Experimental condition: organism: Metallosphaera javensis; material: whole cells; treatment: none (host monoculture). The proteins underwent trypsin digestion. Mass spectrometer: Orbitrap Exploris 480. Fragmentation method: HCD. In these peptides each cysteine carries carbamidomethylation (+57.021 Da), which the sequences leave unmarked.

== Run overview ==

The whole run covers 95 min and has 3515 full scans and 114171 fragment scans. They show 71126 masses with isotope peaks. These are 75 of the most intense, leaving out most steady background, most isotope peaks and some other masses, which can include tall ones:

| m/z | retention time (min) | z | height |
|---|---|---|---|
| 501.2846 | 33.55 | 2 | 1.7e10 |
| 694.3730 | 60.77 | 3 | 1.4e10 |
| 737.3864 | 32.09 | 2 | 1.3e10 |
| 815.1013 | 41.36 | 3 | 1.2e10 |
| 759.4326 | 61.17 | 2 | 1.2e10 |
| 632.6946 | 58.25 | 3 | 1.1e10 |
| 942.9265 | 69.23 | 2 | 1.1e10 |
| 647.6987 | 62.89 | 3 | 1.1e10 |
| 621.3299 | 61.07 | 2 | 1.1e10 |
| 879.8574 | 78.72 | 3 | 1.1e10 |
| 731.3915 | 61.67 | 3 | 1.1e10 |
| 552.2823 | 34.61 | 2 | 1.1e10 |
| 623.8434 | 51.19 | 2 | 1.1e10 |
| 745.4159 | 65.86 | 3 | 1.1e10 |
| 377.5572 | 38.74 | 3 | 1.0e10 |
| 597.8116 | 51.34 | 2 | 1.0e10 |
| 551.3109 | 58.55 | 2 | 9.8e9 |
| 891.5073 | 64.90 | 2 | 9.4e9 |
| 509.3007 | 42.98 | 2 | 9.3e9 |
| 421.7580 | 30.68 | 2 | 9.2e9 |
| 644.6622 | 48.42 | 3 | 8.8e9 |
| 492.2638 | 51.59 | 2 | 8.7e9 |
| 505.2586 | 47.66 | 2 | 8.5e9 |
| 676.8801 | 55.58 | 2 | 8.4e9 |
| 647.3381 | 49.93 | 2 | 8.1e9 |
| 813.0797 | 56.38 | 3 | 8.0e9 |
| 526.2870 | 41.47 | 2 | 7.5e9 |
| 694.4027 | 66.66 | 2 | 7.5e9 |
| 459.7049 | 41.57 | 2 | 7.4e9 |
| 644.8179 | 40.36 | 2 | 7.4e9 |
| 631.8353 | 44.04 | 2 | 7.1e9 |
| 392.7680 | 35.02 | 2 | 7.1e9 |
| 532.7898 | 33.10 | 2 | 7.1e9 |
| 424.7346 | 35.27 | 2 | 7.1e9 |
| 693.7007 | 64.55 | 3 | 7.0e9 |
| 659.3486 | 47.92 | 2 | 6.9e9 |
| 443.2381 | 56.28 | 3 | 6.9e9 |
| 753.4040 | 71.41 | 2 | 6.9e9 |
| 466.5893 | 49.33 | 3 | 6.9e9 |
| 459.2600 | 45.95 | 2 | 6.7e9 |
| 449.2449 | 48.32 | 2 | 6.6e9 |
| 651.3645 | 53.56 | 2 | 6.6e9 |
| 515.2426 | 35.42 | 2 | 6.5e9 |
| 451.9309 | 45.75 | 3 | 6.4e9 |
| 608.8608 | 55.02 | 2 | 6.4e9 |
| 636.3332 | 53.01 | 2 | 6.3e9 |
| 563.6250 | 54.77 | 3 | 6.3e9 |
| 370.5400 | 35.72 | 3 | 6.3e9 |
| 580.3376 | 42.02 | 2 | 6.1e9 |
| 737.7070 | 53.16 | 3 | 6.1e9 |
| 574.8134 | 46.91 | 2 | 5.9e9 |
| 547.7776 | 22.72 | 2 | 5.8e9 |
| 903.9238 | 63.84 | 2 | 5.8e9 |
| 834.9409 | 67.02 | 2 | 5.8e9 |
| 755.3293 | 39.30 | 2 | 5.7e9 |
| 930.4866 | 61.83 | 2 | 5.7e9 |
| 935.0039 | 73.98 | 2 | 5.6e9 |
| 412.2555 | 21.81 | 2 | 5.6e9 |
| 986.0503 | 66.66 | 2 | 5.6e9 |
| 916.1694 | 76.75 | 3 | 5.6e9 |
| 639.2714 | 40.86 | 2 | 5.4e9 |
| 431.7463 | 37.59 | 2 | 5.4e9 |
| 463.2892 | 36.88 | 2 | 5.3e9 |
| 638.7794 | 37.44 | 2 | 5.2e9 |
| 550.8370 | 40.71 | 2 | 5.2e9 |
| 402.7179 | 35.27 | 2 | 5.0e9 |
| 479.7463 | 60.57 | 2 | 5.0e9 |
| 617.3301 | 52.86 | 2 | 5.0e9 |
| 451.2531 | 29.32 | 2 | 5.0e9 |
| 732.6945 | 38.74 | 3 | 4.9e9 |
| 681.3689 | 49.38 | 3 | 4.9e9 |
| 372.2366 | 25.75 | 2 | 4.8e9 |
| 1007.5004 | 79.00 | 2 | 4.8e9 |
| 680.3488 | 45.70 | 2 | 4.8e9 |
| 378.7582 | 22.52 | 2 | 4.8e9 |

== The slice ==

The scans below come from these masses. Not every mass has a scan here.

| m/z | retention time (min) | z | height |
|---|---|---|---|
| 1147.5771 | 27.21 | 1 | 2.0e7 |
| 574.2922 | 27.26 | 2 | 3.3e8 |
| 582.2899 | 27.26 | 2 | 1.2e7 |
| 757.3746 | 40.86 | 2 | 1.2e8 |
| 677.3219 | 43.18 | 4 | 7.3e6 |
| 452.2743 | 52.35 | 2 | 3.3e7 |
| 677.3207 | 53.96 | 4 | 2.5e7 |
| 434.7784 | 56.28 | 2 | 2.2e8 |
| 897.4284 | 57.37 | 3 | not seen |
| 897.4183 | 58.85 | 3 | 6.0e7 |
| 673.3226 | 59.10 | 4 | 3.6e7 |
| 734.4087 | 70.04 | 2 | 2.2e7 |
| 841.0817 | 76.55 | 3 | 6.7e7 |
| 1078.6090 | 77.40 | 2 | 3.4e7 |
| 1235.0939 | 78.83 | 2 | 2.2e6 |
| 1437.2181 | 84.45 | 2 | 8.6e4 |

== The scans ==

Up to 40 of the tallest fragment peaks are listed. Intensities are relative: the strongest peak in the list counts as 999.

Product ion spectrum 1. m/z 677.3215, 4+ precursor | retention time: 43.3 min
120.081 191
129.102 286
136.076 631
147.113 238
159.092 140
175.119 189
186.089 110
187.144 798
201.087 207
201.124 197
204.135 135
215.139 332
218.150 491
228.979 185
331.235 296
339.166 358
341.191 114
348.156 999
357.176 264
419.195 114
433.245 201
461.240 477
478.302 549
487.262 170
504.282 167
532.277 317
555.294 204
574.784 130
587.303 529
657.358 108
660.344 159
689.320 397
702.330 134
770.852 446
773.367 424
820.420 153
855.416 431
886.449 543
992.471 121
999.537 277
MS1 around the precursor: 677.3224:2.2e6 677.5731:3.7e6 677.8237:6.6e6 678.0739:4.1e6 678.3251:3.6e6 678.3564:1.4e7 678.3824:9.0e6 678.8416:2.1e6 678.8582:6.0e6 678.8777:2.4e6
Match: TLYGEM[+15.9949]IQTLYGGDGVHPMQSAHGK
Assignment confidence: fairly confident, 90%
Alternatives: none
Fragment assignments: y1-H2O = 129.102, immonium Y = 136.076, y1 = 147.113, a2 = 187.144, y2 = 204.135, b2 = 215.139, y3 = 341.191, y11^2 = 574.784, y14^2 = 689.320, y15^2 = 770.852, y8 = 855.416, y9 = 992.471

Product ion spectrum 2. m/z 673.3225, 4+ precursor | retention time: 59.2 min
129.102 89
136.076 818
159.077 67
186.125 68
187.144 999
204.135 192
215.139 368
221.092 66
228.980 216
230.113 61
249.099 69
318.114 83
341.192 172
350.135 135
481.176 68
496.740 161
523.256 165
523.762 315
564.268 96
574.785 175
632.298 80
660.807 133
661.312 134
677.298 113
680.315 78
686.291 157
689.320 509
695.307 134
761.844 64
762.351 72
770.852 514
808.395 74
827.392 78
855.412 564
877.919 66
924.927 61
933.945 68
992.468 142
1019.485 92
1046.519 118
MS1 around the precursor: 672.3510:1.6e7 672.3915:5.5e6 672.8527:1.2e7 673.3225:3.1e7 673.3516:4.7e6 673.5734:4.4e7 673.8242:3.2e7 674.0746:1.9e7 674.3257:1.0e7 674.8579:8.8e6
Relative to scan 1, the neutral mass is about 16.00 Da lighter. The peaks in common include scan 1's b2, y2, y3, y8, y9, y11^2, y14^2 and y15^2.
Match: TLYGEMIQTLYGGDGVHPMQSAHGK
Assignment confidence: confident, 99%
Alternatives: none
Fragment assignments: y1-H2O = 129.102, immonium Y = 136.076, int(SA) = 159.077, y2-H2O = 186.125, a2 = 187.144, y2 = 204.135, b2 = 215.139, int(YG) = 221.092, int(QT) = 230.113, int(GEM) = 318.114, y3 = 341.192, int(YGE) = 350.135, int(YGEM) = 481.176, y9^2 = 496.740, b5 = 564.268, y11^2 = 574.785, y12^2 = 632.298, y13^2 = 660.807, y13^2 M+1 = 661.312, b6-H2O = 677.298, y14-H2O^2 = 680.315, y14^2 = 689.320, b6 = 695.307, y15-H2O^2 = 761.844, y15-H2O^2 M+1 = 762.351, y15^2 = 770.852, b7 = 808.395, y16^2 = 827.392, y8 = 855.412, y17^2 = 877.919, y9 = 992.468, b9-H2O = 1019.485

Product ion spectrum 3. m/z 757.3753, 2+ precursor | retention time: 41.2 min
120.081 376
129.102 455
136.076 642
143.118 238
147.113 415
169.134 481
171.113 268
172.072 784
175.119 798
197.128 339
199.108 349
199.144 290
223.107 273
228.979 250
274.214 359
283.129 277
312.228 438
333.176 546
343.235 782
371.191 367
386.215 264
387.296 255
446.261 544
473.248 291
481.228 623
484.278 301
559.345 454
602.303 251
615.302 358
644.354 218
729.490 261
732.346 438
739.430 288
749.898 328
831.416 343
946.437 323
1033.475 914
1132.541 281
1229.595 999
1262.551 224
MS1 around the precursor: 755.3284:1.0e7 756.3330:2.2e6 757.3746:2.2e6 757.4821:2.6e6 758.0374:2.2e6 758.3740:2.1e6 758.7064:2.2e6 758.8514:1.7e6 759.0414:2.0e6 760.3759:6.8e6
Match: GNLPVSDVCVSPGGR
Assignment confidence: confident, 99%
Alternatives: none
Fragment assignments: b2 = 172.072, y1 = 175.119, y4 = 386.215, y5 = 473.248, y12^2 = 615.302, y7 = 732.346, y8 = 831.416, y9 = 946.437, y10 = 1033.475, y11 = 1132.541, y12 = 1229.595

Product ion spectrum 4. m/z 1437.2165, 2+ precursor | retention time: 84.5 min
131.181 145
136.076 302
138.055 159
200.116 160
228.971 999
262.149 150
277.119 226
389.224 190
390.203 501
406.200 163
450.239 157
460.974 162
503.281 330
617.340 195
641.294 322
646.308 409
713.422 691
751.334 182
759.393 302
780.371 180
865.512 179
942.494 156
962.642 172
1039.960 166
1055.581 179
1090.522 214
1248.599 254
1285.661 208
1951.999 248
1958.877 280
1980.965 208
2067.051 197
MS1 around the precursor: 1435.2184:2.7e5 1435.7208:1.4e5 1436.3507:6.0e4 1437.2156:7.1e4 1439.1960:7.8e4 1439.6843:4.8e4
Match: FELYIAGVEFANAYTELNDPILQDK
Assignment confidence: fairly confident, 90%
Alternatives: none
Fragment assignments: immonium Y = 136.076, b2 = 277.119, b3 = 390.203, int(ELY) = 406.200, y4 = 503.281, y6 = 713.422, y8 = 942.494, y9 = 1055.581, y11 = 1285.661, y17 = 1980.965

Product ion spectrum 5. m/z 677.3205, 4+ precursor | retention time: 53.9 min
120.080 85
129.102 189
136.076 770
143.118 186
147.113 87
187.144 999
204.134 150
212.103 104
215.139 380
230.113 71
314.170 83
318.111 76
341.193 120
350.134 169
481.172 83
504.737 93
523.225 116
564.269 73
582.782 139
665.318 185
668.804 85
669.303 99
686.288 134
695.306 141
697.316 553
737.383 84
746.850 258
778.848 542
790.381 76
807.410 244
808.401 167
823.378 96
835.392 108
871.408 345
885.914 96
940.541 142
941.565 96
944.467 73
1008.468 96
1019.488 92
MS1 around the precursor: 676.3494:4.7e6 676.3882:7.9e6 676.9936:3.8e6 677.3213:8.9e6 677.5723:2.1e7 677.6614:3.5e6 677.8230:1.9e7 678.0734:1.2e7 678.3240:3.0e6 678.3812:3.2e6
Same precursor as scan 1, but 11 min later. A modification may sit on another residue here, which would move the fragments between the two sites. The peaks in common include scan 1's b2, y1, y2 and y3.
Match: TLYGEMIQTLYGGDGVHPM[+15.9949]QSAHGK
Assignment confidence: confident, 99%
Alternatives: none
Fragment assignments: y1-H2O = 129.102, immonium Y = 136.076, y1 = 147.113, a2 = 187.144, y2 = 204.134, int(QT-H2O) = 212.103, b2 = 215.139, int(QT) = 230.113, int(GEM) = 318.111, y3 = 341.193, int(YGE) = 350.134, int(YGEM) = 481.172, y9^2 = 504.737, b5 = 564.269, y11^2 = 582.782, y14-CH4SO^2 = 665.318, y13^2 = 668.804, y13^2 M+1 = 669.303, b6 = 695.306, y14^2 = 697.316, y15-CH4SO^2 = 746.850, y15^2 = 778.848, b7-H2O = 790.381, y8-CH4SO = 807.410, y16^2 = 835.392, y8 = 871.408, y17^2 = 885.914, y9-CH4SO = 944.467, y9 = 1008.468, b9-H2O = 1019.488

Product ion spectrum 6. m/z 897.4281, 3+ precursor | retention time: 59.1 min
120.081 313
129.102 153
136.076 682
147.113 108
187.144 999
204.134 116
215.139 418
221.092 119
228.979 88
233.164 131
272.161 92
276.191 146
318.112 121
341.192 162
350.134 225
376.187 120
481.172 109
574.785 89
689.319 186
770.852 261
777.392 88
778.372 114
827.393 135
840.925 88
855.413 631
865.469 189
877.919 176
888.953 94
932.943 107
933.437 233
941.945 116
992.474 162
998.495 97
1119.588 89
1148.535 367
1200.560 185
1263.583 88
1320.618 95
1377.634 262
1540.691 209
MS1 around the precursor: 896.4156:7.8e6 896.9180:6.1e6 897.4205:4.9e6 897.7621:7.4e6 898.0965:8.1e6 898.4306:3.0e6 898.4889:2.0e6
The same neutral mass as scan 2, in a different charge state and at about the same time. Recurring here: scan 2's y3, y8, y9, y11^2, y14^2, y15^2, y16^2 and y17^2.
Match: TLYGEMIQTLYGGDGVHPMQSAHGK
Assignment confidence: confident, 99%
Alternatives: none
Fragment assignments: y1-H2O = 129.102, immonium Y = 136.076, y1 = 147.113, a2 = 187.144, y2 = 204.134, b2 = 215.139, int(YG) = 221.092, int(GEM) = 318.112, y3 = 341.192, int(YGE) = 350.134, int(YGEM) = 481.172, y11^2 = 574.785, y14^2 = 689.319, y15^2 = 770.852, y16^2 = 827.393, y8 = 855.413, y17^2 = 877.919, y18-H2O^2 = 932.943, y18-NH3^2 = 933.437, y18^2 = 941.945, y9 = 992.474, y19^2 = 998.495, y22-NH3^2 = 1148.535, y12 = 1263.583, y13 = 1320.618, y14 = 1377.634, y15 = 1540.691

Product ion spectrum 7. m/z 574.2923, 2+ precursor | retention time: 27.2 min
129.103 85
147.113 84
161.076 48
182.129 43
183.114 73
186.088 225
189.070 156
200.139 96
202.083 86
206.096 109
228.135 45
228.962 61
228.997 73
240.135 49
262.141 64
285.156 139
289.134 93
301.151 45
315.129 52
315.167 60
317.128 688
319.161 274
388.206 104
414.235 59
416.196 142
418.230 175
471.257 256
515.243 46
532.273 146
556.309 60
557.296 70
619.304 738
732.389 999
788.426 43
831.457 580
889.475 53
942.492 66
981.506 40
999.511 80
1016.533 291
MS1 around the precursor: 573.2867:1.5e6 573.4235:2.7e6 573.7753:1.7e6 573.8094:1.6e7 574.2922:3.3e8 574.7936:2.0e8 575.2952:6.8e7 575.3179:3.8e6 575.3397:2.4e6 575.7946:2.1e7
Match: MGQVISNVGDK
Assignment confidence: confident, 99%
Alternatives: none
Fragment assignments: y1-H2O = 129.103, y1 = 147.113, a2 = 161.076, int(GQ) = 186.088, b2 = 189.070, int(QV-CO) = 200.139, int(SN) = 202.083, int(QV) = 228.135, y2 = 262.141, int(GQV) = 285.156, a3 = 289.134, y3-H2O = 301.151, int(ISN) = 315.167, b3 = 317.128, y3 = 319.161, int(VISN) = 414.235, b4 = 416.196, y4 = 418.230, y9-H2O^2 = 471.257, y5-NH3 = 515.243, y5 = 532.273, y6 = 619.304, y7 = 732.389, y8 = 831.457, y9-NH3 = 942.492, y10-NH3 = 999.511, y10 = 1016.533

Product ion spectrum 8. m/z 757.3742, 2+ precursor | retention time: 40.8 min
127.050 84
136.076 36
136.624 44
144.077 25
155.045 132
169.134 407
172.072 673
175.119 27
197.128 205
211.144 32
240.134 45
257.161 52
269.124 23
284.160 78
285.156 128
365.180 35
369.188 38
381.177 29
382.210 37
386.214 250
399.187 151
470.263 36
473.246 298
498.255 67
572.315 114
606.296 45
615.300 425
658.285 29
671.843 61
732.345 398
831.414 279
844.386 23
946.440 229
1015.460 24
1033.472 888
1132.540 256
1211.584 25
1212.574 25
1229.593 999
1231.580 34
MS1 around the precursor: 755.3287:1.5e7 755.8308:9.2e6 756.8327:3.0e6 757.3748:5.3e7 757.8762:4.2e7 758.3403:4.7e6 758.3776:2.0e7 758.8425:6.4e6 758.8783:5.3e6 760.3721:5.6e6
Same precursor as scan 3 and at about the same time. Recurring here: scan 3's y5, y7, y8, y9, y10, y11, y12 and y12^2.
Match: GNLPVSDVCVSPGGR
Assignment confidence: confident, 99%
Alternatives: none
Fragment assignments: a2 = 144.077, b2-NH3 = 155.045, int(PV-CO) = 169.134, b2 = 172.072, y1 = 175.119, int(PV) = 197.128, int(LP) = 211.144, a3 = 257.161, int(PVS) = 284.160, b3 = 285.156, b4-NH3 = 365.180, y4-NH3 = 369.188, b4 = 382.210, y4 = 386.214, int(PVSD) = 399.187, y5 = 473.246, int(PVSDV) = 498.255, y6 = 572.315, y12-H2O^2 = 606.296, y12^2 = 615.300, int(PVSDVC) = 658.285, y13^2 = 671.843, y7 = 732.345, y8 = 831.414, y9 = 946.440, y10-H2O = 1015.460, y10 = 1033.472, y11 = 1132.540, y12-H2O = 1211.584, y12-NH3 = 1212.574, y12 = 1229.593

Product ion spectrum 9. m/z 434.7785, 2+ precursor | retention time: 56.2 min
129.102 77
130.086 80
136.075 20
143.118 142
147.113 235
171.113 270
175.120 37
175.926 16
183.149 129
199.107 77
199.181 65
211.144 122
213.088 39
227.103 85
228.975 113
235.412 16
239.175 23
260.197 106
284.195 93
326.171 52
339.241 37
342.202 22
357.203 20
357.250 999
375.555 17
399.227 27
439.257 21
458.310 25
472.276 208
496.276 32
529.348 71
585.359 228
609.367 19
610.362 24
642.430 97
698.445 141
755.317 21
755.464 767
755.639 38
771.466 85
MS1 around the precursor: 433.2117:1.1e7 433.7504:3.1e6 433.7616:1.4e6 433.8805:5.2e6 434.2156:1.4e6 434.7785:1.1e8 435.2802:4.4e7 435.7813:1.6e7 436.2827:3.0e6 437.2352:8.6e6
Match: LGLLDPLK
Assignment confidence: confident, 98%
Alternatives: none
Fragment assignments: y1-H2O = 129.102, y1-NH3 = 130.086, a2 = 143.118, y1 = 147.113, b2 = 171.113, int(PL-CO) = 183.149, int(PL) = 211.144, int(DP) = 213.088, y2 = 260.197, b3 = 284.195, int(LDP) = 326.171, y3-H2O = 339.241, int(LLD) = 342.202, y3 = 357.250, int(LLDP) = 439.257, y4 = 472.276, y5 = 585.359, b6 = 609.367, y6 = 698.445, y7 = 755.464

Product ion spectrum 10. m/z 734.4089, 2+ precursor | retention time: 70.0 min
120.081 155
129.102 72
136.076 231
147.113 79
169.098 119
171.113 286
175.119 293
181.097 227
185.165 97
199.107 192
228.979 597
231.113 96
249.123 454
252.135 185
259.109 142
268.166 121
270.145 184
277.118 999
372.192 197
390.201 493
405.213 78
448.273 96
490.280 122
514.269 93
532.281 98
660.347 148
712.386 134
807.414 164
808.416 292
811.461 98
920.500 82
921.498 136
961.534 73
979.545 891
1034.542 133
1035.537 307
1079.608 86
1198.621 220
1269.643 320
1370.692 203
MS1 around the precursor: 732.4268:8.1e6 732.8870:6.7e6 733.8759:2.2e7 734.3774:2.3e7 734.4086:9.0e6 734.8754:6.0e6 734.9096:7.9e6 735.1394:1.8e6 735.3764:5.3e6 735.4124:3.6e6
Match: EFLVPAVTYLTSK
Assignment confidence: confident, 99%
Alternatives: none
Fragment assignments: immonium F = 120.081, y1-H2O = 129.102, immonium Y = 136.076, y1 = 147.113, int(PA) = 169.098, int(AV) = 171.113, a2 = 249.123, b2-H2O = 259.109, int(VPA) = 268.166, b2 = 277.118, b3-H2O = 372.192, b3 = 390.201, y4 = 448.273, y9^2 = 490.280, y6 = 712.386, y7 = 811.461, y9-H2O = 961.534, y9 = 979.545

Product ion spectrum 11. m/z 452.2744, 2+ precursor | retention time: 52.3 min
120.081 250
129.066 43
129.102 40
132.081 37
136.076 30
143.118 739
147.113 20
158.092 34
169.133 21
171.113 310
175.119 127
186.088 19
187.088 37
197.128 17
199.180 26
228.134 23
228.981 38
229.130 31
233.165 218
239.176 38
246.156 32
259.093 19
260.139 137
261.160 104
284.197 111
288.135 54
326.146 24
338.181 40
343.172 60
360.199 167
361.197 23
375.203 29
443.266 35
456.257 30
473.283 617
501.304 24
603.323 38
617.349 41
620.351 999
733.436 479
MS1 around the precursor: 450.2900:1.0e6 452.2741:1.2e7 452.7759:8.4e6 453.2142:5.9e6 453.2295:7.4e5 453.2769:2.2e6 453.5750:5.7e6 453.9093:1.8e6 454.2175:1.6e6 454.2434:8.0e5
Match: GLLFLNAR
Assignment confidence: confident, 99%
Alternatives: none
Fragment assignments: immonium F = 120.081, a2 = 143.118, y1-NH3 = 158.092, b2 = 171.113, y1 = 175.119, int(NA) = 186.088, int(LN) = 228.134, y2-NH3 = 229.130, int(LF-CO) = 233.165, y2 = 246.156, int(LF) = 261.160, b3 = 284.197, y3-NH3 = 343.172, y3 = 360.199, int(FLN) = 375.203, p-H2O^2 = 443.266, y4-NH3 = 456.257, y4 = 473.283, y5-NH3 = 603.323, y5 = 620.351, y6 = 733.436

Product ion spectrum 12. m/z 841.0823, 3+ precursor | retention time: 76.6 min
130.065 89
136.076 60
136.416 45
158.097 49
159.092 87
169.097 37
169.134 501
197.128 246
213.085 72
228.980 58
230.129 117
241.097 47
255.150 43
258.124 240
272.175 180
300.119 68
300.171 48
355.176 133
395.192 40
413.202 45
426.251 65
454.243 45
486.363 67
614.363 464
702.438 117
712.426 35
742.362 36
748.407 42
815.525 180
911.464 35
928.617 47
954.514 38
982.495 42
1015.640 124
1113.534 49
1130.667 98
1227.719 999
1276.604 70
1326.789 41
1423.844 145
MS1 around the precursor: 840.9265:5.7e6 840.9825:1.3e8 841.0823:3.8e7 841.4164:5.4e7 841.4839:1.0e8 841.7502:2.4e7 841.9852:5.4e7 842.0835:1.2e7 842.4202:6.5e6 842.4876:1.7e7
Match: WIIESLSDSTIYMAYYTLSHK
Assignment confidence: leaning, 70%
Alternatives: WIIESLSDSTIYMAYYTISHK, doubtful, 20%
Fragment assignments, assuming the first: immonium Y = 136.076, immonium W = 159.092, a2 = 272.175, b2 = 300.171, y6 = 748.407, y7 = 911.464, y8 = 982.495, y9 = 1113.534, y10 = 1276.604

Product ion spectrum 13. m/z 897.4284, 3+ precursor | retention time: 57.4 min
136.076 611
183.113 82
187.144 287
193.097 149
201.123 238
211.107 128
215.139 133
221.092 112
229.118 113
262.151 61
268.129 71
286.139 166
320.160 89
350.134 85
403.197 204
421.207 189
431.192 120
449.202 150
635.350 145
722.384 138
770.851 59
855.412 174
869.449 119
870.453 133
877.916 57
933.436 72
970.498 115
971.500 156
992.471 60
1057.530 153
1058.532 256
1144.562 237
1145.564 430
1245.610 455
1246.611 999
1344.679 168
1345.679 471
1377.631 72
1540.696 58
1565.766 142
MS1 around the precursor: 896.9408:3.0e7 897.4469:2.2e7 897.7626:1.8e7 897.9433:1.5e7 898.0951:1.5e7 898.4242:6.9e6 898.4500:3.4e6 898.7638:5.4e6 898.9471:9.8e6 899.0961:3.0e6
The same precursor as scan 6, but 2 min earlier. Recurring here: scan 6's b2, y8, y9, y14, y15, y15^2 and y17^2.
Match: TLYGEMIQTLYGGDGVHPMQSAHGK
Assignment confidence: fairly confident, 90%
Alternatives: none
Fragment assignments: immonium Y = 136.076, a2 = 187.144, b2 = 215.139, int(YGE) = 350.134, int(GEMI) = 431.192, y15^2 = 770.851, y8 = 855.412, y17^2 = 877.916, y18-NH3^2 = 933.436, y9 = 992.471, y14 = 1377.631, y15 = 1540.696
Looks chimeric with: EVGYVTSSTFSPYLSR, charge 2, m/z 896.94; its peaks: b2 = 229.118, y2 = 262.151, b3 = 286.139, b4 = 449.202, y5 = 635.350, y6 = 722.384, y7 = 869.449, y8 = 970.498, y9 = 1057.530, y10 = 1144.562, y11 = 1245.610, y12 = 1344.679

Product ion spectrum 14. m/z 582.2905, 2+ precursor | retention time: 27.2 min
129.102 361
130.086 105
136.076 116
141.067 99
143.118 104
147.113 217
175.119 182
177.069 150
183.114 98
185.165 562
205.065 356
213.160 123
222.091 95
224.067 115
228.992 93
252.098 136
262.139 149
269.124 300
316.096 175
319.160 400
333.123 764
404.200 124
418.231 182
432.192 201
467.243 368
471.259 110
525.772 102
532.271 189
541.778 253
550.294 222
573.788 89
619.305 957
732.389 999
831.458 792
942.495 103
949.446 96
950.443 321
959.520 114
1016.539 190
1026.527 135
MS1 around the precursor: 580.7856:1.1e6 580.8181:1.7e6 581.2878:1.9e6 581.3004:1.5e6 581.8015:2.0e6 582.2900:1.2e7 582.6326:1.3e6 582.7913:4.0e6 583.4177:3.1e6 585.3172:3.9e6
Compared with scan 7, the neutral mass is about 16.00 Da heavier. Shared peaks include scan 7's y2, y3, y4, y5, y6, y7, y8 and y10. Shifted by that mass: scan 7's b2 to 205.065, b3 to 333.123, b4 to 432.192.
Match: M[+15.9949]GQVISNVGDK
Assignment confidence: confident, 99%
Alternatives: none
Fragment assignments: y1-H2O = 129.102, y1-NH3 = 130.086, b2-CH4SO = 141.067, y1 = 147.113, a2 = 177.069, int(VI-CO) = 185.165, b2 = 205.065, int(VI) = 213.160, y2 = 262.139, b3-CH4SO = 269.124, b3-NH3 = 316.096, y3 = 319.160, b3 = 333.123, a4 = 404.200, y4 = 418.231, b4 = 432.192, y9-H2O^2 = 471.259, y5 = 532.271, p-CH4SO^2 = 550.294, y6 = 619.305, y7 = 732.389, y8 = 831.458, y9-NH3 = 942.495, y9 = 959.520, y10 = 1016.539

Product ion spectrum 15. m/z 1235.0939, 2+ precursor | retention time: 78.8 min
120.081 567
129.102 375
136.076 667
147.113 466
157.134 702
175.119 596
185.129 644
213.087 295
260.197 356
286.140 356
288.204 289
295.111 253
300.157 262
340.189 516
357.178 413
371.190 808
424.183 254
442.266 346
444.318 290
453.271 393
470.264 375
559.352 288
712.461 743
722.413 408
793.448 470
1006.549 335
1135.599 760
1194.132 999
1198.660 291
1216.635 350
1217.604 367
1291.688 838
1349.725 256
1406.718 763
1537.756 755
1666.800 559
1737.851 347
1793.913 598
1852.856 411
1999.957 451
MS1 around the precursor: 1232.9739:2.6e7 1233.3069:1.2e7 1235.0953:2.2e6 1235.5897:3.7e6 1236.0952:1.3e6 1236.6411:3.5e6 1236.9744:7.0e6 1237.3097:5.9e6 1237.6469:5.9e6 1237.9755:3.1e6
Match: AIADVFDAEMDGVENVAYDALLK
Assignment confidence: confident, 99%
Alternatives: none
Fragment assignments: immonium F = 120.081, y1-H2O = 129.102, immonium Y = 136.076, y1 = 147.113, a2 = 157.134, b2 = 185.129, y2 = 260.197, int(ADV) = 286.140, int(IAD) = 300.157, b4 = 371.190, a5 = 442.266, y4 = 444.318, b5 = 470.264, y5 = 559.352, y6 = 722.413, y7 = 793.448, y9 = 1006.549, y10 = 1135.599, y12 = 1291.688, y13 = 1406.718, y14 = 1537.756, y15 = 1666.800, y16 = 1737.851, y17 = 1852.856, y18 = 1999.957

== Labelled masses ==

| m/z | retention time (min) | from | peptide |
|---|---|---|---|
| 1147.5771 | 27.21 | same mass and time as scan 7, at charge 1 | MGQVISNVGDK |
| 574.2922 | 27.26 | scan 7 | MGQVISNVGDK |
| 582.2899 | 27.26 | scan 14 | M[+15.9949]GQVISNVGDK |
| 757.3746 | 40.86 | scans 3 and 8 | GNLPVSDVCVSPGGR |
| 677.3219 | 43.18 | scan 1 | TLYGEM[+15.9949]IQTLYGGDGVHPMQSAHGK |
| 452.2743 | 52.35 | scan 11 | GLLFLNAR |
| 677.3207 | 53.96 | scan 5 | TLYGEMIQTLYGGDGVHPM[+15.9949]QSAHGK |
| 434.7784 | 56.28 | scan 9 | LGLLDPLK |
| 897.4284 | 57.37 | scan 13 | TLYGEMIQTLYGGDGVHPMQSAHGK |
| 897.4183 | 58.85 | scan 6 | TLYGEMIQTLYGGDGVHPMQSAHGK |
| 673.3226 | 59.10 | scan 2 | TLYGEMIQTLYGGDGVHPMQSAHGK |
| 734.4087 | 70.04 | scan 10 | EFLVPAVTYLTSK |
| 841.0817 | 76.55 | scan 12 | WIIESLSDSTIYMAYYTLSHK (I or L uncertain) |
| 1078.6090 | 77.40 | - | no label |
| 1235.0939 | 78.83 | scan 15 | AIADVFDAEMDGVENVAYDALLK |
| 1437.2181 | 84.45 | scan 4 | FELYIAGVEFANAYTELNDPILQDK |